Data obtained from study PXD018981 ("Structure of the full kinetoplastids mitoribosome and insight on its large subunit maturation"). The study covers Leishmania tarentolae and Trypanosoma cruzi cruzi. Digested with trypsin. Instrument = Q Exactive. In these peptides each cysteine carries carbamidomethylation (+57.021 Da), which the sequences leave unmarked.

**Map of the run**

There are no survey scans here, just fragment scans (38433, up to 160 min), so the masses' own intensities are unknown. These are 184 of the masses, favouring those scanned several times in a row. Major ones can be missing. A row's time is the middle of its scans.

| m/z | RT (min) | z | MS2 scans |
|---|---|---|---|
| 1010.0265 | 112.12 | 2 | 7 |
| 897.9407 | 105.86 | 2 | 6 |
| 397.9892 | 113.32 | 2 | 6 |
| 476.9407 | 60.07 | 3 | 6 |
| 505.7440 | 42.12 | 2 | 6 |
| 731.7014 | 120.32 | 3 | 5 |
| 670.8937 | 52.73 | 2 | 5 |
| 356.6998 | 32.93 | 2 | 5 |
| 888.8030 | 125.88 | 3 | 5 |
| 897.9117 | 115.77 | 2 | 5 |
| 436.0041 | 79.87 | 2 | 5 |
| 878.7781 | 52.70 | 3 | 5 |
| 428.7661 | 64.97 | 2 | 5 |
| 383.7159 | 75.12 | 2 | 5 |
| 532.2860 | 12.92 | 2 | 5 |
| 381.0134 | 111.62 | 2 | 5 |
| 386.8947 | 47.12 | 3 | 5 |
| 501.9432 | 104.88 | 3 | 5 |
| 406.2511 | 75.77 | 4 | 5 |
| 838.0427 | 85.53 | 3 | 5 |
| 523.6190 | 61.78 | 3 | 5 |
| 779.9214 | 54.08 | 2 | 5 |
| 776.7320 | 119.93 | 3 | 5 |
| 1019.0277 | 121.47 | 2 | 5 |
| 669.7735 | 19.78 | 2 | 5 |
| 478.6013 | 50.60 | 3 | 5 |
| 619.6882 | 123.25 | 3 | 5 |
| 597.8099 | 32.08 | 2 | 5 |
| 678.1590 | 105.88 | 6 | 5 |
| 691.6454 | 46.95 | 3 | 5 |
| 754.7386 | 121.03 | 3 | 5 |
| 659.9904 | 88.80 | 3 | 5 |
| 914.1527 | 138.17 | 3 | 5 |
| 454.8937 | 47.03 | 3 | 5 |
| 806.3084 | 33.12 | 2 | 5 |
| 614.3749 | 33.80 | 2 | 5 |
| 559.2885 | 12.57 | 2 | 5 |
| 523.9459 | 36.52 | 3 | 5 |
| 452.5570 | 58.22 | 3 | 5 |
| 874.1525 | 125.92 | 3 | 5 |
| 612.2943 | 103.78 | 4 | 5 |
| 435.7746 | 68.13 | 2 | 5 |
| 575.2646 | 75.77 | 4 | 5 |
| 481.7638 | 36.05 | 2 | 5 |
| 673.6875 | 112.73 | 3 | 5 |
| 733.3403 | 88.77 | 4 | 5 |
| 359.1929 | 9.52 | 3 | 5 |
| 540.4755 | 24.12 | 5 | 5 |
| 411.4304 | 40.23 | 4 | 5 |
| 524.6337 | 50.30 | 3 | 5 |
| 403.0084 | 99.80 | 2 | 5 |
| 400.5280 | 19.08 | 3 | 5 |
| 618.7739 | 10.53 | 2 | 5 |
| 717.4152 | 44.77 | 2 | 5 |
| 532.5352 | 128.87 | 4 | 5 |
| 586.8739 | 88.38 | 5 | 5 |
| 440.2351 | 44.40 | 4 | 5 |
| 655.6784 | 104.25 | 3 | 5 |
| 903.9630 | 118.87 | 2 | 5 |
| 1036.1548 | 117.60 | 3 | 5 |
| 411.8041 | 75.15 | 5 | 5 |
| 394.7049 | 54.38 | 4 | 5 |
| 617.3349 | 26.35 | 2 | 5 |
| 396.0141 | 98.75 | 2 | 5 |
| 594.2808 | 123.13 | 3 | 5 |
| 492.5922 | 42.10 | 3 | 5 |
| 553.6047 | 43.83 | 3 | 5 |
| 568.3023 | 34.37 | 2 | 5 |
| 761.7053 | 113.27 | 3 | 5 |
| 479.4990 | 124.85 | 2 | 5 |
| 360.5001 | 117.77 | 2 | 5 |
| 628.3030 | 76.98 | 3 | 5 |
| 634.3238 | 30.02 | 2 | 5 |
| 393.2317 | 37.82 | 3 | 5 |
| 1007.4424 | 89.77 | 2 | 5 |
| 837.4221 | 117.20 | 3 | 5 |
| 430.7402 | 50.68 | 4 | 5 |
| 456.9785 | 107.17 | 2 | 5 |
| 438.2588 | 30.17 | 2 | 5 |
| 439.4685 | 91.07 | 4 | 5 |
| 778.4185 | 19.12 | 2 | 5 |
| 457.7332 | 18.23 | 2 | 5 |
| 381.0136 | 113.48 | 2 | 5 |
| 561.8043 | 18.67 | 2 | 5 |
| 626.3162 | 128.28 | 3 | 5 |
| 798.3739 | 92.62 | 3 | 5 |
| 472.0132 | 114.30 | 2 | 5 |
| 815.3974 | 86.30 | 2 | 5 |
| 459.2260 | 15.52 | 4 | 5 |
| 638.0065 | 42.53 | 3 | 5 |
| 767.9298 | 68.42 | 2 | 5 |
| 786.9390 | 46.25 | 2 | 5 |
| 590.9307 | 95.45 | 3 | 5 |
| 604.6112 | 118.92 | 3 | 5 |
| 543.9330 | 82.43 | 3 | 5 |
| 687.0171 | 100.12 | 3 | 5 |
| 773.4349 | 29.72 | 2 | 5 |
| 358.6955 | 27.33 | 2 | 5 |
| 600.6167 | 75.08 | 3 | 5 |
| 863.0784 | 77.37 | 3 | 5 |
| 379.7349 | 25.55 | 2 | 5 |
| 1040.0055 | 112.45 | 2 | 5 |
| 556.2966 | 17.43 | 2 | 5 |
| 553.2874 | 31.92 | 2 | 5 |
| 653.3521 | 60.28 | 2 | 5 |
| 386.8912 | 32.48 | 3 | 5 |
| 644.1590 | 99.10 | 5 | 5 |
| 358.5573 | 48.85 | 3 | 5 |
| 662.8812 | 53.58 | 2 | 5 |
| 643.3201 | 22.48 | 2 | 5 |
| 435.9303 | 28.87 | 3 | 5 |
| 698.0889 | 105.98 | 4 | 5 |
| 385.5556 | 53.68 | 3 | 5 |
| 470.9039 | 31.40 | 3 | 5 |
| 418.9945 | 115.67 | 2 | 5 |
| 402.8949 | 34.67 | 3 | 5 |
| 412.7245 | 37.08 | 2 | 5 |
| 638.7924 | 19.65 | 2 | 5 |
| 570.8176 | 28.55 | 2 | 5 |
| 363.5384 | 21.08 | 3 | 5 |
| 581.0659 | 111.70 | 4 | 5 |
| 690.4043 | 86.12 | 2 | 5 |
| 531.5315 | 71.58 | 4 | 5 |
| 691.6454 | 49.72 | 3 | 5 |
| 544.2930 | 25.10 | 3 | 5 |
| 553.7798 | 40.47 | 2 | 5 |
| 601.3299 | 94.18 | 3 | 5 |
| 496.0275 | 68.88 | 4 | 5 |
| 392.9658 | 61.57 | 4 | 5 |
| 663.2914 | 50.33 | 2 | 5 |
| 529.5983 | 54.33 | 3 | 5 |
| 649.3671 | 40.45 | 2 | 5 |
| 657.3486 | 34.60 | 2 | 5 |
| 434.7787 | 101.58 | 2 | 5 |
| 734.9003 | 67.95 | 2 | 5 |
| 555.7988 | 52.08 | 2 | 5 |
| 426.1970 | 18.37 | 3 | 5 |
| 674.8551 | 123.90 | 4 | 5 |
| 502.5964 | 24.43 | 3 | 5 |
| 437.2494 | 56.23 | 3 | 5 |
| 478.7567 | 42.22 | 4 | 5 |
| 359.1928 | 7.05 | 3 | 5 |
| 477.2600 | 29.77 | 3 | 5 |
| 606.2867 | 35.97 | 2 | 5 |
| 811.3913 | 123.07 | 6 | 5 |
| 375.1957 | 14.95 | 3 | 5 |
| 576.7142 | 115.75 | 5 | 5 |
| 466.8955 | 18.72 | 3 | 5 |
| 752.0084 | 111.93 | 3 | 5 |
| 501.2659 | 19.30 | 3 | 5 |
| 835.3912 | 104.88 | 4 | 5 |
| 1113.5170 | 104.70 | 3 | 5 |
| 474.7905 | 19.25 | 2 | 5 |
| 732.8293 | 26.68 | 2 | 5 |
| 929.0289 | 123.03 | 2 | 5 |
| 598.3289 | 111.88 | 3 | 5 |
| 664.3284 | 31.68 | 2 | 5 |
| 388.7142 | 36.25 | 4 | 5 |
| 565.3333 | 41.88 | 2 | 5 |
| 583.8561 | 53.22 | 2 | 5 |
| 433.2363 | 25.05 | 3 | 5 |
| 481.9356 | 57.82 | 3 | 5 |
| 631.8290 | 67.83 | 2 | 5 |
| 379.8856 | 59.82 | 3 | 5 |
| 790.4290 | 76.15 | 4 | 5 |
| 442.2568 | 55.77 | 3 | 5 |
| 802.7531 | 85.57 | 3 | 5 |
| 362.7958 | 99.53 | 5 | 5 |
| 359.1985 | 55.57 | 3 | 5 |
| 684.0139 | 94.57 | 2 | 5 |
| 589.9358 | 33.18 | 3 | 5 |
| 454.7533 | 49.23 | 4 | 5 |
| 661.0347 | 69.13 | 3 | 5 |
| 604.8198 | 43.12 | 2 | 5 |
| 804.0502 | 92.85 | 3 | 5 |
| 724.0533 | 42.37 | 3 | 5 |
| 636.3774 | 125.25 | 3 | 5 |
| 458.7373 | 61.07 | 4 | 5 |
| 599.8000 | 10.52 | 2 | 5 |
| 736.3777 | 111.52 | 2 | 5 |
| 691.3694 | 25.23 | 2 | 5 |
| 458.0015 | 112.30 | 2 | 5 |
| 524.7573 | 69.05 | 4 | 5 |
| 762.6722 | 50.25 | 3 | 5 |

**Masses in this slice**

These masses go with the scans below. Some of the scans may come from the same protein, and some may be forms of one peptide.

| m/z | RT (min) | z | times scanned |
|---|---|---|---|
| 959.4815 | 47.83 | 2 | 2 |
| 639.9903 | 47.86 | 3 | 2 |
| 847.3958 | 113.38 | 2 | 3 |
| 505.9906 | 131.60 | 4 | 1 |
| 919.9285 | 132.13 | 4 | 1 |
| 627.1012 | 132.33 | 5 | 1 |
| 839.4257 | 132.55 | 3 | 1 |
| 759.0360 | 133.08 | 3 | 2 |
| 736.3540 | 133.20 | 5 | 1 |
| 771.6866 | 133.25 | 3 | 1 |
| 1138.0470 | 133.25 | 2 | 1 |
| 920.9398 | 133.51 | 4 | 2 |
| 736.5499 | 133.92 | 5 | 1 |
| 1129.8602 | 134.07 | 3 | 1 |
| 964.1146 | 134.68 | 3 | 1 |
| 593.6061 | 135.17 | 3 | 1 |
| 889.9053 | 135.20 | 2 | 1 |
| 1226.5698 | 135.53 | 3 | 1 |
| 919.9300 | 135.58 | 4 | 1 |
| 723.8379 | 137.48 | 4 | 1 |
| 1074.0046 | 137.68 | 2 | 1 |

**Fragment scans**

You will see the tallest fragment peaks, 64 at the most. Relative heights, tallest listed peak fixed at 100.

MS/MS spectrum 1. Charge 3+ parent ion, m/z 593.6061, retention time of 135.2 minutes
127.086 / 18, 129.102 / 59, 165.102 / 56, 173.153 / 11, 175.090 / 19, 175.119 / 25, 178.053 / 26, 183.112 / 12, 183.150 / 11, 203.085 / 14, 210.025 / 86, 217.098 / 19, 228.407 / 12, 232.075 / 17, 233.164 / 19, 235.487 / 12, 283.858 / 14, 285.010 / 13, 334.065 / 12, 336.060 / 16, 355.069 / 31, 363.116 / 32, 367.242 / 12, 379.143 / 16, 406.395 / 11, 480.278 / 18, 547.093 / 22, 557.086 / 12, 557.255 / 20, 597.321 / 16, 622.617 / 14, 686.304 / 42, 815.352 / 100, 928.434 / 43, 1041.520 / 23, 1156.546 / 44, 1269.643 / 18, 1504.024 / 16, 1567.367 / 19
Likeliest peptide: FCAMLDLLEEMNHR, 99%
Protein: Uncharacterized protein (ECC02_006179, A0A7J6Y3S5, Trypanosoma cruzi)
Assigned peaks:
y_1	175.12
y_4	557.26
y_5	686.30
y_6	815.35
y_7	928.43
y_8	1041.52
y_9	1156.55
y_10	1269.64
b_3	379.14
CAM internal	363.12

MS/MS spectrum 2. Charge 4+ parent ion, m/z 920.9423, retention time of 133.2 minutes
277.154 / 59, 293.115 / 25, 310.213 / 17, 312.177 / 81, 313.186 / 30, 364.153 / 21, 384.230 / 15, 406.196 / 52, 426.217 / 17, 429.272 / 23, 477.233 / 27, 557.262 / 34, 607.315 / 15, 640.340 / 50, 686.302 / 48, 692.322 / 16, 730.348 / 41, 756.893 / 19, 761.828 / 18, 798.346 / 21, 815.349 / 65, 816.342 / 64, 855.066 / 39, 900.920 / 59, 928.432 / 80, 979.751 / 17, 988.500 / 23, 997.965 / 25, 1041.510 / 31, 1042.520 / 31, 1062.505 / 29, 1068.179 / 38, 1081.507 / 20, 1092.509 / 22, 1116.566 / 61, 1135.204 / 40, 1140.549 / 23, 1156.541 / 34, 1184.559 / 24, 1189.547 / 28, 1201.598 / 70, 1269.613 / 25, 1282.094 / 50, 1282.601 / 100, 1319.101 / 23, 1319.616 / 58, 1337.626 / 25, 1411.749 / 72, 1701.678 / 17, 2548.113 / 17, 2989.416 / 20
Likeliest peptide: IYEAPSKQAQPVENESKFCAMLDLLEEMNHR selected as M+3, 60%; or IYEAPSKQAQPVEN[Deamidated]ESKFCAMLDLLEEMNHR selected as M+2, 35%
Protein: Uncharacterized protein (ECC02_006179, A0A7J6Y3S5, Trypanosoma cruzi)
Assigned peaks under the best match:
y_2	312.18
y_3	426.22
y_4	557.26
y_5	686.30
y_6	815.35
y_7	928.43
y_8	1041.51
y_9	1156.54
y_10	1269.61
b_2	277.15
b_3	406.20
b_4	477.23
b_9	988.50
b_10	1116.57
b_11²⁺	607.32
b_23²⁺	1319.10
y_11-NH3²⁺	692.32
PSK internal	313.19
PSKQAQ internal	640.34
y_8 13C	1042.52

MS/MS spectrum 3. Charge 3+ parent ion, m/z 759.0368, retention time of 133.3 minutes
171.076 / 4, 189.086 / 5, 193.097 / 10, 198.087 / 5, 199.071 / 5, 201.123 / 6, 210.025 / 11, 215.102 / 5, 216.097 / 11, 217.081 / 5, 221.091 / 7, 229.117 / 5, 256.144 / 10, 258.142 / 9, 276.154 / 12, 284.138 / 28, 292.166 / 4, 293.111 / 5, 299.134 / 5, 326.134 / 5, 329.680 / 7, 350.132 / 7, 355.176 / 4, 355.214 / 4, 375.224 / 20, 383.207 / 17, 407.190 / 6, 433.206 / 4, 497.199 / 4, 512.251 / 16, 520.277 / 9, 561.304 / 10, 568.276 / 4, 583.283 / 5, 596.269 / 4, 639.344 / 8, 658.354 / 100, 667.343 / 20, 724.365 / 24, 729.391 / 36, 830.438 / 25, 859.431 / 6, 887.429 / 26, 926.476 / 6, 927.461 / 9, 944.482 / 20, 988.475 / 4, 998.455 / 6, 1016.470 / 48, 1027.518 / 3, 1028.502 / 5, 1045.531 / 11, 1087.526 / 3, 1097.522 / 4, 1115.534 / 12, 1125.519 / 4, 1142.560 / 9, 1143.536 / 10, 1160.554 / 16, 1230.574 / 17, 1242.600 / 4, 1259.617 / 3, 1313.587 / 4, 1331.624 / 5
Likeliest peptide: KYDLFGYEVDTNTAPWVEK, 99%
Protein: Uncharacterized protein (ECC02_006179, A0A7J6Y3S5, Trypanosoma cruzi)
Assigned peaks:
y_2	276.15
y_3	375.22
y_4	561.30
y_5	658.35
y_5²⁺	329.68
y_6	729.39
y_7	830.44
y_8	944.48
y_9	1045.53
y_10	1160.55
y_11	1259.62
b_2	292.17
b_3	407.19
b_4	520.28
b_5	667.34
b_6	724.37
b_7	887.43
b_8	1016.47
b_9	1115.53
b_10	1230.57
b_11	1331.62
y_2-H2O	258.14
y_8-H2O	926.48
y_8-NH3	927.46
y_9-H2O	1027.52
y_9-NH3	1028.50
y_10-NH3	1143.54
y_11-NH3	1242.60
b_8-H2O	998.46
b_9-H2O	1097.52
a_5	639.34
a_7	859.43
a_8	988.48
DT-CO internal	189.09
GY-CO internal	193.10
TN-H2O internal	198.09
DT-H2O internal	199.07
DL-CO internal	201.12
VD internal	215.10
TN internal	216.10
DT internal	217.08
GY internal	221.09
DL internal	229.12
PW-CO internal	256.14
PW internal	284.14
YE internal	293.11
GYE internal	350.13
APW internal	355.18
PWV internal	383.21
DLFG internal	433.21
FGYE internal	497.20
PWVE internal	512.25

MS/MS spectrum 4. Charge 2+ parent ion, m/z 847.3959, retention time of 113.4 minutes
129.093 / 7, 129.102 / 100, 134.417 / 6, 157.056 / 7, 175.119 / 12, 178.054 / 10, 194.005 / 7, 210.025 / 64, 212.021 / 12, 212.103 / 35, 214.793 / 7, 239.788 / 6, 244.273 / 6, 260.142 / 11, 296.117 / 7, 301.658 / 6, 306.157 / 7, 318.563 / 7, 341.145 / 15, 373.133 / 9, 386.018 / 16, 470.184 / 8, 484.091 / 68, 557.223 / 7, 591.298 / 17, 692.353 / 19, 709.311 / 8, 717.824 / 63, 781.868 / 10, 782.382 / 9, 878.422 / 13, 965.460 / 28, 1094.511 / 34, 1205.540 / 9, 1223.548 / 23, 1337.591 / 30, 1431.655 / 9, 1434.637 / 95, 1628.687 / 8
Likeliest peptide: MKPNEESWTWVMR, 99%
Protein: Uncharacterized protein (ECC02_006179, A0A7J6Y3S5, Trypanosoma cruzi)
Assigned peaks:
y_1	175.12
y_2	306.16
y_4	591.30
y_5	692.35
y_6	878.42
y_7	965.46
y_8	1094.51
y_9	1223.55
y_10	1337.59
y_11	1434.64
y_11²⁺	717.82
y_12²⁺	781.87
b_2	260.14
y_9-H2O	1205.54
y_11-NH3²⁺	709.31
PN internal	212.10
PNE internal	341.15
NEE internal	373.13
PNEE internal	470.18

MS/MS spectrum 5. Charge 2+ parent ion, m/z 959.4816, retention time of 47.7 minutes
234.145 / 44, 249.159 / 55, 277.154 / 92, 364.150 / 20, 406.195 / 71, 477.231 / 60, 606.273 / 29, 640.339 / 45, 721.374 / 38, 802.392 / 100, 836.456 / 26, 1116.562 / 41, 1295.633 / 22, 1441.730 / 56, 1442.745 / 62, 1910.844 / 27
Likeliest peptide: IYEAPSKQAQPVENESK, 90%
Protein: Uncharacterized protein (ECC02_006179, A0A7J6Y3S5, Trypanosoma cruzi)
Assigned peaks:
y_2	234.15
y_5	606.27
y_7	802.39
b_2	277.15
b_3	406.20
b_4	477.23
b_10	1116.56
b_13	1441.73
b_13²⁺	721.37
a_2	249.16
YEA internal	364.15
PSKQAQ internal	640.34
b_13 13C	1442.75

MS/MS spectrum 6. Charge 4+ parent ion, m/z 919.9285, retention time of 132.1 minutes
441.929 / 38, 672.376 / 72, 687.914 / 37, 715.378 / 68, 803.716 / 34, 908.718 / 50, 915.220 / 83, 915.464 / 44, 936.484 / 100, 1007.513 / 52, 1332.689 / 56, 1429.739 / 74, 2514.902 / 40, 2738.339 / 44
Likeliest peptide: CKYYDEAGEVLVNMNVSNCPPDIATYNAALQR selected as M+1, 55%; or none of these, 45%
Protein: Uncharacterized protein (ECC02_006179, A0A7J6Y3S5, Trypanosoma cruzi), if the peptide is right
Assigned peaks:
y_6	672.38
y_8	936.48
y_9	1007.51
y_12	1332.69
y_13	1429.74
y_13²⁺	715.38

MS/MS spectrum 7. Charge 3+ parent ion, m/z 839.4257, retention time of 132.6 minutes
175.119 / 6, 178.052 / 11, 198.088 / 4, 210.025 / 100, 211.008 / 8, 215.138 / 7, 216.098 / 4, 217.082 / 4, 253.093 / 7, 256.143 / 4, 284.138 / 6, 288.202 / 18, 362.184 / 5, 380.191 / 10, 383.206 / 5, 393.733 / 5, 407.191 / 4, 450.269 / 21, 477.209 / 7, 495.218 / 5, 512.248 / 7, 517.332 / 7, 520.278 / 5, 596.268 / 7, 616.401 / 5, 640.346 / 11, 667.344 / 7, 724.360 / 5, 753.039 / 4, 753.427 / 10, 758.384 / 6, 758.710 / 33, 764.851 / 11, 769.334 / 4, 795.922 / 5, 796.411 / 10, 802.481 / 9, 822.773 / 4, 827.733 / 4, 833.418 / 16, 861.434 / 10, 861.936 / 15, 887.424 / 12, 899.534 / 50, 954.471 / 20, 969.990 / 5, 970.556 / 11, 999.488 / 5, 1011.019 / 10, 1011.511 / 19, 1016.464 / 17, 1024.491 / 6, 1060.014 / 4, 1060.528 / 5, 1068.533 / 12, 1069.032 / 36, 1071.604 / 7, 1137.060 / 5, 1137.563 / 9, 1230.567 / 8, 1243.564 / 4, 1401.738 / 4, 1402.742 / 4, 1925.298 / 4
Relative to scan 3, this peptide measures about 241.17 Da heavier. Recurring here: scan 3's b_3, b_4, b_5, b_6, b_7, b_8 and b_10. Shifted by that mass, divided by the ion's charge: scan 3's y_2 to 517.33 (y_4 here), y_3 to 616.40 (y_5 here), y_4 to 802.48 (y_6 here), y_5 to 899.53 (y_7 here), y_5²⁺ to 450.27 (y_7²⁺ here).
Likeliest peptide: KYDLFGYEVDTNTAPWVEKIK, 95%
Protein: Uncharacterized protein (ECC02_006179, A0A7J6Y3S5, Trypanosoma cruzi)
Assigned peaks:
y_4	517.33
y_5	616.40
y_6	802.48
y_7	899.53
y_7²⁺	450.27
y_8	970.56
y_9	1071.60
y_12	1401.74
b_3	407.19
b_4	520.28
b_5	667.34
b_6	724.36
b_7	887.42
b_8	1016.46
b_10	1230.57
b_13-H2O²⁺	764.85
parent-H2O³⁺	833.42
PWV internal	383.21
PWVE internal	512.25
PWVEK internal	640.35
PWVEKI internal	753.43
y_12 13C	1402.74

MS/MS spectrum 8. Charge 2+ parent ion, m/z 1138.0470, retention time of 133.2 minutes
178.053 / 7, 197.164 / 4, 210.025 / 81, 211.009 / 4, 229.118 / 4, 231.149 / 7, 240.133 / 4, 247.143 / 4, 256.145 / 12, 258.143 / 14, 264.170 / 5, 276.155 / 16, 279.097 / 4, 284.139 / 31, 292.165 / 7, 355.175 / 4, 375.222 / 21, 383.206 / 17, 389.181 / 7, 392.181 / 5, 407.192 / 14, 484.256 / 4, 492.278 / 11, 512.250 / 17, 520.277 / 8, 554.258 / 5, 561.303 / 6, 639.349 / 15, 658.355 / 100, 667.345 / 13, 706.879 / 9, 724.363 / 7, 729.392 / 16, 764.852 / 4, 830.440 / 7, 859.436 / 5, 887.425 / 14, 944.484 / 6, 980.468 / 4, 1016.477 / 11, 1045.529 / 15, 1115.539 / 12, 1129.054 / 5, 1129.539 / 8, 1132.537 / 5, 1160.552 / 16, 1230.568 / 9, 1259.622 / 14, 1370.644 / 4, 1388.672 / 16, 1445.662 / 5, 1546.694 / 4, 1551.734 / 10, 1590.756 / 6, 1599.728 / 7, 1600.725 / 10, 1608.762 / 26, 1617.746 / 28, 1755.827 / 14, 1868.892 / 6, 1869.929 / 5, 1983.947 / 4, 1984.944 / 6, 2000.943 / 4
The same neutral mass as scan 3, at another charge and at about the same time. Shared peaks include that scan's y_4, y_5, y_6, y_7, y_8, y_9, y_10 and y_11.
Likeliest peptide: KYDLFGYEVDTNTAPWVEK, 99%
Protein: Uncharacterized protein (ECC02_006179, A0A7J6Y3S5, Trypanosoma cruzi)
Assigned peaks:
y_2	276.16
y_3	375.22
y_4	561.30
y_5	658.36
y_6	729.39
y_7	830.44
y_8	944.48
y_9	1045.53
y_10	1160.55
y_11	1259.62
y_12	1388.67
y_13	1551.73
y_14	1608.76
y_15	1755.83
y_16	1868.89
y_17	1983.95
b_2	292.17
b_3	407.19
b_4	520.28
b_5	667.35
b_6	724.36
b_7	887.43
b_8	1016.48
b_9	1115.54
b_10	1230.57
b_12	1445.66
b_13	1546.69
b_14	1617.75
y_2-H2O	258.14
y_12-H2O	1370.64
y_14-H2O	1590.76
b_3-H2O	389.18
b_13-H2O²⁺	764.85
b_14-H2O	1599.73
b_14-NH3	1600.73
a_2	264.17
a_4	492.28
a_5	639.35
a_7	859.44
parent-H2O²⁺	1129.05
parent-NH3²⁺	1129.54
DL internal	229.12
PW-CO internal	256.15
YD internal	279.10
PW internal	284.14
APW internal	355.18
PWV internal	383.21
YDL internal	392.18
PWVE internal	512.25
y_17 13C	1984.94

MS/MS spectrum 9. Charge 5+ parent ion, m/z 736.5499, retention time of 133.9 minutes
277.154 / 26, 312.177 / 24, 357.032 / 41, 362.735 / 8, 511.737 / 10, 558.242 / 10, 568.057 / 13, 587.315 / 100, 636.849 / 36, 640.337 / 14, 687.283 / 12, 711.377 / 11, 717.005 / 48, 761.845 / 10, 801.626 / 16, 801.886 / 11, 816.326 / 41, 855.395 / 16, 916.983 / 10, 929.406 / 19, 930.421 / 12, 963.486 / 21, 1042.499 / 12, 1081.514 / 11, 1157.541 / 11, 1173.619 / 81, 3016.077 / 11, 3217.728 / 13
Likeliest peptide: IYEAPSKQAQPVENESKFCAMLDLLEEMN[Deamidated]HR, 90%
Protein: Uncharacterized protein (ECC02_006179, A0A7J6Y3S5, Trypanosoma cruzi)
Assigned peaks:
y_2	312.18
y_4	558.24
y_5	687.28
y_6	816.33
y_7	929.41
y_8	1042.50
b_2	277.15
PSKQAQ internal	640.34

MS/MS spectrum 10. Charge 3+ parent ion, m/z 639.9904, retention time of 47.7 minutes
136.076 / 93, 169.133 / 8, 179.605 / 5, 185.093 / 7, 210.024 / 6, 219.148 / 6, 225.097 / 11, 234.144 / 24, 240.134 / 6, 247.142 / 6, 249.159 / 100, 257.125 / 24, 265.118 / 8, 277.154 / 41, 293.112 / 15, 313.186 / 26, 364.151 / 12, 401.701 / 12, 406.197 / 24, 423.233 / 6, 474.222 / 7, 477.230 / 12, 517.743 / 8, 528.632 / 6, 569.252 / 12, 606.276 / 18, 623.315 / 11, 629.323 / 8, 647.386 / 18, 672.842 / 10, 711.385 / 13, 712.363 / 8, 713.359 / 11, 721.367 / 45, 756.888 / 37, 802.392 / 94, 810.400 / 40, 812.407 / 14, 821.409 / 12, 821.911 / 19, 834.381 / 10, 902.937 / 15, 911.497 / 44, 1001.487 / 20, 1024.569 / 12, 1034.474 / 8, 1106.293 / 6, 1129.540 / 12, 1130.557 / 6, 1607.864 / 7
The same neutral mass as scan 5, at another charge and at about the same time. Shared peaks include that scan's b_2, b_3, b_4, b_13²⁺, y_2, y_5 and y_7.
Likeliest peptide: IYEAPSKQAQPVENESK, 99%
Protein: Uncharacterized protein (ECC02_006179, A0A7J6Y3S5, Trypanosoma cruzi)
Assigned peaks:
y_2	234.14
y_5	606.28
y_7	802.39
y_7²⁺	401.70
y_9	1001.49
y_10	1129.54
y_11²⁺	629.32
y_12²⁺	672.84
y_14²⁺	756.89
y_15²⁺	821.41
y_16²⁺	902.94
b_2	277.15
b_3	406.20
b_4	477.23
b_13²⁺	721.37
y_15-H2O²⁺	812.41
b_13-H2O²⁺	712.36
a_2	249.16
PS internal	185.09
YE-CO internal	265.12
YE internal	293.11
PSK internal	313.19
YEA internal	364.15
PVENE internal	569.25
imm Y	136.08
y_15²⁺ 13C	821.91

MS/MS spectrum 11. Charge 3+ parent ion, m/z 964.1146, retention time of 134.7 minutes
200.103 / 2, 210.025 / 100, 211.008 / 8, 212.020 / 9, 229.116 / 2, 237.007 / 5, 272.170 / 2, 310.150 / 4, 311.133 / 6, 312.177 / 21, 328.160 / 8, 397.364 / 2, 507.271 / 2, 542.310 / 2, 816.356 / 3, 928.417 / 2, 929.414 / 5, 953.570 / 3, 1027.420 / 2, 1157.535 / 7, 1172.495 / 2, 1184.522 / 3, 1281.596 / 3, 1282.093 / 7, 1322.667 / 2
Likeliest peptide: QAQPVENESKFCAMLDLLEEMN[Deamidated]HR, 45%; or QAQPVENESKFCAMLDLLEEMNHR selected as M+1, 15%; or none of these, 40%
Protein: Uncharacterized protein (ECC02_006179, A0A7J6Y3S5, Trypanosoma cruzi), if the peptide is right
Assigned peaks under the best match:
y_2	312.18
y_7	929.41
y_9	1157.54
y_21²⁺	1282.09
b_2	200.10
b_3	328.16
b_3-H2O	310.15
b_3-NH3	311.13

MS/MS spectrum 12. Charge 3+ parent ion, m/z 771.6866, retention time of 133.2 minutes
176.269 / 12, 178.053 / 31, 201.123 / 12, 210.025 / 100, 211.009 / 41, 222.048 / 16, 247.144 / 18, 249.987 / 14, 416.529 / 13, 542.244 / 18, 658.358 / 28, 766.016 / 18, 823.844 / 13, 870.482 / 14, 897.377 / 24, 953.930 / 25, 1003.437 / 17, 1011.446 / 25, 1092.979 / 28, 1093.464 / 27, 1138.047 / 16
Likeliest peptide: KYDLFGYEVDTNTAPWVEK with a potassium ion in place of a proton (+37.956 Da) (unlocalised), 40%; or none of these, 60%
Protein: Uncharacterized protein (ECC02_006179, A0A7J6Y3S5, Trypanosoma cruzi), if the peptide is right
Assigned peaks:
y_5	658.36
y_14²⁺	823.84
y_15²⁺	897.38
y_16²⁺	953.93
y_17²⁺	1011.45
y_18²⁺	1092.98
parent-NH3³⁺	766.02

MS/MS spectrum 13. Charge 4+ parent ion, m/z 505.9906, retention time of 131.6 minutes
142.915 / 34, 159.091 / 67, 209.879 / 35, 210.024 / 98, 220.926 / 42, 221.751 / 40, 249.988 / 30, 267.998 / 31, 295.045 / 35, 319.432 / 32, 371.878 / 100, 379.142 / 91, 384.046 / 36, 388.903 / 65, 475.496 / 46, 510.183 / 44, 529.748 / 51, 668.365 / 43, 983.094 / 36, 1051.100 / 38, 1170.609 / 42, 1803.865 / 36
Likeliest peptide: FCAMLDLLEEMNHRNK, 60%; or none of these, 40%
Protein: Uncharacterized protein (ECC02_006179, A0A7J6Y3S5, Trypanosoma cruzi), if the peptide is right
Assigned peaks:
y_5	668.37
b_3	379.14
b_4	510.18

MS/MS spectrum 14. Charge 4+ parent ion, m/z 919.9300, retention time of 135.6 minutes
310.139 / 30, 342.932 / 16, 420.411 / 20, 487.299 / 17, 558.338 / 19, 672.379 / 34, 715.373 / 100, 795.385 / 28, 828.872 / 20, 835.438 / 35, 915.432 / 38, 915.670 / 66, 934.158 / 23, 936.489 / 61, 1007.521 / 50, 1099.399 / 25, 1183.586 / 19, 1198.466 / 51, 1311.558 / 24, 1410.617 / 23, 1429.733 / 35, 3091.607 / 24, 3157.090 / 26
Likeliest peptide: CKYYDEAGEVLVNMNVSNCPPDIATYNAALQR selected as M+1, 85%; or none of these, 15%
Protein: Uncharacterized protein (ECC02_006179, A0A7J6Y3S5, Trypanosoma cruzi)
Assigned peaks:
y_4	487.30
y_5	558.34
y_6	672.38
y_7	835.44
y_8	936.49
y_9	1007.52
y_13	1429.73
y_13²⁺	715.37
y_14²⁺	795.39
b_9-NH3	1099.40
b_10-NH3	1198.47
b_11-NH3	1311.56
b_12-NH3	1410.62
parent-NH3⁴⁺	915.43
PPD internal	310.14

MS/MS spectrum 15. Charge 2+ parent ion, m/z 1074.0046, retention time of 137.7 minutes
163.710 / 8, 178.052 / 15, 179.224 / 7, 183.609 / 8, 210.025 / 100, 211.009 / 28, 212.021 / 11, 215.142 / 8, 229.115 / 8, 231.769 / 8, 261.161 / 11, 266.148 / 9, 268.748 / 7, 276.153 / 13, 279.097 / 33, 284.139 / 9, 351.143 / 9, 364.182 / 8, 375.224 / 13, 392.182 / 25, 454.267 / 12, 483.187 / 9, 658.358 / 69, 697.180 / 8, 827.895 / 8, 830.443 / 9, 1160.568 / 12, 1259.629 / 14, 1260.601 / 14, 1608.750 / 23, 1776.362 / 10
Against scan 8, the neutral mass is about 128.08 Da lighter. Shared peaks include scan 8's y_2, y_3, y_5, y_7, y_10, y_11 and y_14. Shifted by that mass: scan 8's b_4 to 392.18 (b_3 here).
Likeliest peptide: YDLFGYEVDTNTAPWVEK, 99%
Protein: Uncharacterized protein (ECC02_006179, A0A7J6Y3S5, Trypanosoma cruzi)
Assigned peaks:
y_2	276.15
y_3	375.22
y_5	658.36
y_7	830.44
y_10	1160.57
y_11	1259.63
y_14	1608.75
b_2	279.10
b_3	392.18
LF internal	261.16
PW internal	284.14

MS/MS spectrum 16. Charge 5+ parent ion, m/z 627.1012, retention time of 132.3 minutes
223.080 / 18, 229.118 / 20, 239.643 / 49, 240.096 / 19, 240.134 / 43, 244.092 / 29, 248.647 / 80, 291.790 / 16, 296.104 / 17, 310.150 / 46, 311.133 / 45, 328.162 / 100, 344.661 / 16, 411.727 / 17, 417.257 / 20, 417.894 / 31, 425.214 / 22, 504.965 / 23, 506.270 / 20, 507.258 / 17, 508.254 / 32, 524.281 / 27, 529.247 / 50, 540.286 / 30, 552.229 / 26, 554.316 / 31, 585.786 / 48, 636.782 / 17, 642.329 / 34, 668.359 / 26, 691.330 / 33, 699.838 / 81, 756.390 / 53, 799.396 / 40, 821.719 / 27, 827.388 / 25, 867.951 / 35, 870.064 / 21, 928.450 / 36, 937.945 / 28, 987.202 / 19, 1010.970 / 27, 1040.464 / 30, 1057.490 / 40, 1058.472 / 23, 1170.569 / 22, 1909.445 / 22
Likeliest peptide: QAQPVENESKFCAMLDLLEEMNHRNK, 99%
Protein: Uncharacterized protein (ECC02_006179, A0A7J6Y3S5, Trypanosoma cruzi)
Assigned peaks:
y_3	417.26
y_4	554.32
y_5	668.36
y_6	799.40
y_7	928.45
y_7³⁺	310.15
y_8	1057.49
y_8²⁺	529.25
y_9	1170.57
y_9²⁺	585.79
y_10²⁺	642.33
y_11²⁺	699.84
y_12²⁺	756.39
y_16²⁺	1010.97
y_21³⁺	870.06
b_3	328.16
b_4	425.21
b_5	524.28
y_8-NH3	1040.46
y_11-NH3²⁺	691.33
b_3-NH3	311.13
b_5-H2O	506.27
b_5-NH3	507.26
VE internal	229.12
EN internal	244.09

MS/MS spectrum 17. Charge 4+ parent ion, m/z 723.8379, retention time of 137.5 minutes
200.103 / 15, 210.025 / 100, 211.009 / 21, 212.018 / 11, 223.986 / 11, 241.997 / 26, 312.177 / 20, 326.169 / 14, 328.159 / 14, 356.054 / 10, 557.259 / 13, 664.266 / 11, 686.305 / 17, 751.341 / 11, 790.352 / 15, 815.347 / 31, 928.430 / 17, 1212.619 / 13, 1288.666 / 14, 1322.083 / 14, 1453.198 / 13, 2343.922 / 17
Likeliest peptide: QAQPVEN[Deamidated]ESKFCAMLDLLEEMNHR selected as M+2, 70%; or QAQPVENESKFCAMLDLLEEMNHR selected as M+3, 15%; or none of these, 15%
Protein: Uncharacterized protein (ECC02_006179, A0A7J6Y3S5, Trypanosoma cruzi)
Assigned peaks under the best match:
y_2	312.18
y_4	557.26
y_5	686.31
y_6	815.35
y_7	928.43
b_2	200.10
b_3	328.16
PVE internal	326.17

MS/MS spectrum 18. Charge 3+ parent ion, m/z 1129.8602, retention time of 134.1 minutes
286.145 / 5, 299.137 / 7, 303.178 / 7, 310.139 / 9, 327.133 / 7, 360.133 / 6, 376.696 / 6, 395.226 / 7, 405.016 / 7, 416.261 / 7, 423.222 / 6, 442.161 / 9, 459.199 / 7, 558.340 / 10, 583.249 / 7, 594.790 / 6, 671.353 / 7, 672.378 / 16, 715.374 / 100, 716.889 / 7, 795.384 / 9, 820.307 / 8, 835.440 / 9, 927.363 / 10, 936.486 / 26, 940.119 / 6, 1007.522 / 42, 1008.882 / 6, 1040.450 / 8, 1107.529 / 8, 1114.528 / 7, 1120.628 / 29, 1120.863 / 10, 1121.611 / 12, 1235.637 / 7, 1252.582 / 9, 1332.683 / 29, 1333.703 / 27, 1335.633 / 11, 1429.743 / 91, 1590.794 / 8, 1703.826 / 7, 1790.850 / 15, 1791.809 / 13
Likeliest peptide: YYDEAGEVLVNMNVSNCPPDIATYNAALQR, 99%
Protein: Uncharacterized protein (ECC02_006179, A0A7J6Y3S5, Trypanosoma cruzi)
Assigned peaks:
y_2	303.18
y_3	416.26
y_5	558.34
y_6	672.38
y_7	835.44
y_8	936.49
y_9	1007.52
y_10	1120.63
y_11	1235.64
y_12	1332.68
y_13	1429.74
y_13²⁺	715.37
y_14²⁺	795.38
y_15	1703.83
y_16	1790.85
b_2	327.13
b_3	442.16
b_8	927.36
b_9	1040.45
a_2	299.14
PPD internal	310.14
NMN internal	360.13
PPDI internal	423.22
VNMN internal	459.20

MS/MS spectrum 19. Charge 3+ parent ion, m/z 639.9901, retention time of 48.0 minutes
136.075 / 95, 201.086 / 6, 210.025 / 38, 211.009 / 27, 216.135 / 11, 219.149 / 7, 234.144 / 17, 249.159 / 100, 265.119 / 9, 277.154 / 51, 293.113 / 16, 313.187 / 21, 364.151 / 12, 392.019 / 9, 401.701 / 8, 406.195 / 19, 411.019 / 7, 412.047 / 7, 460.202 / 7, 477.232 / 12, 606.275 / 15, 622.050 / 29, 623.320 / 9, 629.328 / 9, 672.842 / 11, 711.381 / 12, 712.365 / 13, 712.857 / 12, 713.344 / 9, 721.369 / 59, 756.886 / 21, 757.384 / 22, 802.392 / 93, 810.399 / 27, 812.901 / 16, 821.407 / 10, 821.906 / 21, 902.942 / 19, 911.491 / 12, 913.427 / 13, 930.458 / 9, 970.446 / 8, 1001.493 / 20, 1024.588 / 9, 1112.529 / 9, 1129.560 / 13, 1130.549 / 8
Same neutral mass as scan 5, at another charge and at about the same time. The peaks in common include that scan's b_2, b_3, b_4, b_13²⁺, y_2, y_5 and y_7.
Likeliest peptide: IYEAPSKQAQPVENESK, 99%
Protein: Uncharacterized protein (ECC02_006179, A0A7J6Y3S5, Trypanosoma cruzi)
Assigned peaks:
y_2	234.14
y_5	606.28
y_7	802.39
y_7²⁺	401.70
y_8	930.46
y_9	1001.49
y_10	1129.56
y_11²⁺	629.33
y_12²⁺	672.84
y_14²⁺	756.89
y_15²⁺	821.41
y_16²⁺	902.94
b_2	277.15
b_3	406.20
b_4	477.23
b_13²⁺	721.37
y_2-H2O	216.14
y_4-NH3	460.20
y_8-NH3	913.43
y_10-NH3	1112.53
y_15-NH3²⁺	812.90
b_13-H2O²⁺	712.37
b_13-NH3²⁺	712.86
a_2	249.16
EA internal	201.09
YE-CO internal	265.12
YE internal	293.11
PSK internal	313.19
YEA internal	364.15
imm Y	136.08
y_14²⁺ 13C	757.38

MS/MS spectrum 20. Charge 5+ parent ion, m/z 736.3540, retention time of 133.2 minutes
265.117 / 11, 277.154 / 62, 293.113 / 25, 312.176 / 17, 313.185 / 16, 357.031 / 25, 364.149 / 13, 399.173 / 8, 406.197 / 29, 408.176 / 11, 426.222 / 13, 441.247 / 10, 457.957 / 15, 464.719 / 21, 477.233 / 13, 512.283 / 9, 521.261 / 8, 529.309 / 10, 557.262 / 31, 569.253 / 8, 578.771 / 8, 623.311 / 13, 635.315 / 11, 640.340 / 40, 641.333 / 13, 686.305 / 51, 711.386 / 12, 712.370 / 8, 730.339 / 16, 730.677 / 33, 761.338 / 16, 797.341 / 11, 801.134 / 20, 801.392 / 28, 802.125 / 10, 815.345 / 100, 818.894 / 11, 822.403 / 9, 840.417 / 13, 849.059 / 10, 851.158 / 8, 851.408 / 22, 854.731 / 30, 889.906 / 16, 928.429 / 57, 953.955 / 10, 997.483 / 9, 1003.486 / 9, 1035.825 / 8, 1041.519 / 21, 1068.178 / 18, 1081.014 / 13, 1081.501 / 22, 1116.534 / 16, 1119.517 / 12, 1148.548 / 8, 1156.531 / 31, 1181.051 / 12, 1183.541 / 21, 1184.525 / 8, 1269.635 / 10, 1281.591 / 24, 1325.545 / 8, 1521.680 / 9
Compared with scan 9, the neutral mass is about 0.98 Da lighter. Recurring here: scan 9's b_2 and y_2. Shifted by that mass: scan 9's y_4 to 557.26, y_5 to 686.31, y_6 to 815.35, y_7 to 928.43, y_8 to 1041.52.
Likeliest peptide: IYEAPSKQAQPVENESKFCAMLDLLEEMNHR, 99%
Protein: Uncharacterized protein (ECC02_006179, A0A7J6Y3S5, Trypanosoma cruzi)
Assigned peaks:
y_2	312.18
y_3	426.22
y_4	557.26
y_5	686.31
y_6	815.35
y_6²⁺	408.18
y_7	928.43
y_7²⁺	464.72
y_8	1041.52
y_8²⁺	521.26
y_9	1156.53
y_9²⁺	578.77
y_10	1269.64
y_10²⁺	635.32
y_14²⁺	889.91
y_15²⁺	953.96
y_19²⁺	1183.54
y_21²⁺	1281.59
y_21³⁺	854.73
b_2	277.15
b_3	406.20
b_4	477.23
y_6-H2O	797.34
y_6-H2O²⁺	399.17
b_13-H2O²⁺	712.37
YE-CO internal	265.12
YE internal	293.11
PSK internal	313.19
YEA internal	364.15
PSKQ internal	441.25
PSKQA internal	512.28
PVENE internal	569.25
PSKQAQ internal	640.34

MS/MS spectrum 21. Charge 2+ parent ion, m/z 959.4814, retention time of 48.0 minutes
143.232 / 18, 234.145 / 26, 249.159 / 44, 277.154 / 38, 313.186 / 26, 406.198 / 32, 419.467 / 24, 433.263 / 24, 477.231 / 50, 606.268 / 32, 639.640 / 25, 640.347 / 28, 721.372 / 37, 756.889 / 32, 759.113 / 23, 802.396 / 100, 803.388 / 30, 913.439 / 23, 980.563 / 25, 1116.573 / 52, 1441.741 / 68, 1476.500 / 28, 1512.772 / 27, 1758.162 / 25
Same neutral mass as scan 19, in a different charge state and at about the same time. Recurring here: that scan's b_2, b_3, b_4, b_13²⁺, y_2, y_7 and y_14²⁺.
Likeliest peptide: IYEAPSKQAQPVENESK, 90%
Protein: Uncharacterized protein (ECC02_006179, A0A7J6Y3S5, Trypanosoma cruzi)
Assigned peaks:
y_2	234.15
y_7	802.40
y_14	1512.77
y_14²⁺	756.89
b_2	277.15
b_3	406.20
b_4	477.23
b_10	1116.57
b_13	1441.74
b_13²⁺	721.37
a_2	249.16
PSK internal	313.19
PSKQAQ internal	640.35

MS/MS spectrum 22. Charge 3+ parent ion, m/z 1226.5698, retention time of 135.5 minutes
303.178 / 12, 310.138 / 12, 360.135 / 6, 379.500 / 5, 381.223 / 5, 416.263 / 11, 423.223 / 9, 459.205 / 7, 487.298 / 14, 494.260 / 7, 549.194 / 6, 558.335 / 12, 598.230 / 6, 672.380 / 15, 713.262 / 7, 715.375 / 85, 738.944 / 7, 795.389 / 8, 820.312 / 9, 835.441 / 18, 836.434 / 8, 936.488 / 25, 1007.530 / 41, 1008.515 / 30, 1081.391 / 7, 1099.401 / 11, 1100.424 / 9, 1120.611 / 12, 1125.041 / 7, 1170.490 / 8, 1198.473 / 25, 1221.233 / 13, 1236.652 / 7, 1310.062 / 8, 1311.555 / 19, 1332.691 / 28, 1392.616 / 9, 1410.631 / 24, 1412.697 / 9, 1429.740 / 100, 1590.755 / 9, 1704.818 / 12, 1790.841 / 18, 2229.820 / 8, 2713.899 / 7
Likeliest peptide: CKYYDEAGEVLVNMNVSNCPPDIATYNAALQR selected as M+2, 85%; or none of these, 15%
Protein: Uncharacterized protein (ECC02_006179, A0A7J6Y3S5, Trypanosoma cruzi)
Assigned peaks:
y_2	303.18
y_3	416.26
y_4	487.30
y_5	558.34
y_6	672.38
y_7	835.44
y_8	936.49
y_9	1007.53
y_10	1120.61
y_12	1332.69
y_13	1429.74
y_13²⁺	715.38
y_14²⁺	795.39
y_16	1790.84
b_4-NH3	598.23
b_5-NH3	713.26
b_9-NH3	1099.40
b_10-NH3	1198.47
b_11-NH3	1311.56
b_12-NH3	1410.63
PPD internal	310.14
NMN internal	360.14
PPDI internal	423.22
VNMN internal	459.21
PPDIA internal	494.26

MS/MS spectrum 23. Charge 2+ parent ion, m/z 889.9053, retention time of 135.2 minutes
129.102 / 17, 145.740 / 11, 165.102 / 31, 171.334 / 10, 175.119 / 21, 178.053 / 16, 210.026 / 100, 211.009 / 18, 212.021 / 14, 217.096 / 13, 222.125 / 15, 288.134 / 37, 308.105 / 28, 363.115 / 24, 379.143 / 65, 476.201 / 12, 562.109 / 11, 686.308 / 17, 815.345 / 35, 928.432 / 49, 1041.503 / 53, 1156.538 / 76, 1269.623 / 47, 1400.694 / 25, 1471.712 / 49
The same neutral mass as scan 1, at another charge and at about the same time. Recurring here: that scan's b_3, y_1, y_5, y_6, y_7, y_8, y_9 and y_10.
Likeliest peptide: FCAMLDLLEEMNHR, 99%
Protein: Uncharacterized protein (ECC02_006179, A0A7J6Y3S5, Trypanosoma cruzi)
Assigned peaks:
y_1	175.12
y_5	686.31
y_6	815.35
y_7	928.43
y_8	1041.50
y_9	1156.54
y_10	1269.62
y_12	1471.71
b_2	308.11
b_3	379.14
CAM internal	363.12
CAML internal	476.20

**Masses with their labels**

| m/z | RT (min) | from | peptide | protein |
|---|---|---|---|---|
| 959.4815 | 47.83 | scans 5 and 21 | IYEAPSKQAQPVENESK | Uncharacterized protein (A0A7J6Y3S5) |
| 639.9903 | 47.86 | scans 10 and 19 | IYEAPSKQAQPVENESK | Uncharacterized protein (A0A7J6Y3S5) |
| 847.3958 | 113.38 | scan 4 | MKPNEESWTWVMR | Uncharacterized protein (A0A7J6Y3S5) |
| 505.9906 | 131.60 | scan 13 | FCAMLDLLEEMNHRNK (uncertain) | Uncharacterized protein (A0A7J6Y3S5), if the peptide is right |
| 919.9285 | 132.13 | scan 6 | CKYYDEAGEVLVNMNVSNCPPDIATYNAALQR selected as M+1 (uncertain) | Uncharacterized protein (A0A7J6Y3S5), if the peptide is right |
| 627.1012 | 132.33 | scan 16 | QAQPVENESKFCAMLDLLEEMNHRNK | Uncharacterized protein (A0A7J6Y3S5) |
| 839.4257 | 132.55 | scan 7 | KYDLFGYEVDTNTAPWVEKIK | Uncharacterized protein (A0A7J6Y3S5) |
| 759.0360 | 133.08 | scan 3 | KYDLFGYEVDTNTAPWVEK | Uncharacterized protein (A0A7J6Y3S5) |
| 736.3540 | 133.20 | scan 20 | IYEAPSKQAQPVENESKFCAMLDLLEEMNHR | Uncharacterized protein (A0A7J6Y3S5) |
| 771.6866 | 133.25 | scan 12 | KYDLFGYEVDTNTAPWVEK, carrying a potassium ion in place of a proton (+37.956 Da) at an undetermined site (only a guess) | Uncharacterized protein (A0A7J6Y3S5), if the peptide is right |
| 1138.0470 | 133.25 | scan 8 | KYDLFGYEVDTNTAPWVEK | Uncharacterized protein (A0A7J6Y3S5) |
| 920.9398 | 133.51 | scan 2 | IYEAPSKQAQPVENESKFCAMLDLLEEMNHR selected as M+3 (uncertain) | Uncharacterized protein (A0A7J6Y3S5) |
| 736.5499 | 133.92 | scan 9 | IYEAPSKQAQPVENESKFCAMLDLLEEMN[Deamidated]HR | Uncharacterized protein (A0A7J6Y3S5) |
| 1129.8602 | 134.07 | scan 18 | YYDEAGEVLVNMNVSNCPPDIATYNAALQR | Uncharacterized protein (A0A7J6Y3S5) |
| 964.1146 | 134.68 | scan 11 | QAQPVENESKFCAMLDLLEEMN[Deamidated]HR (only a guess) | Uncharacterized protein (A0A7J6Y3S5), if the peptide is right |
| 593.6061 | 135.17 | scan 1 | FCAMLDLLEEMNHR | Uncharacterized protein (A0A7J6Y3S5) |
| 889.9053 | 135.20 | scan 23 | FCAMLDLLEEMNHR | Uncharacterized protein (A0A7J6Y3S5) |
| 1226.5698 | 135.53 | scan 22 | CKYYDEAGEVLVNMNVSNCPPDIATYNAALQR selected as M+2 | Uncharacterized protein (A0A7J6Y3S5) |
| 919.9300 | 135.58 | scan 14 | CKYYDEAGEVLVNMNVSNCPPDIATYNAALQR selected as M+1 | Uncharacterized protein (A0A7J6Y3S5) |
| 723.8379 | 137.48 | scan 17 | QAQPVEN[Deamidated]ESKFCAMLDLLEEMNHR selected as M+2 (uncertain) | Uncharacterized protein (A0A7J6Y3S5) |
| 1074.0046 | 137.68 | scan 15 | YDLFGYEVDTNTAPWVEK | Uncharacterized protein (A0A7J6Y3S5) |

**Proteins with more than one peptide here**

- Scans 1, 2, 3, 4, 5, 7, 8, 9, 10, 14, 15, 16, 17, 18, 19, 20, 21, 22 and 23: 11 peptides of Uncharacterized protein (ECC02_006179, A0A7J6Y3S5, Trypanosoma cruzi). These scans cover residues 100-120 and 122-199 of its 262 residues. Scans 6, 11, 12 and 13 may belong here too.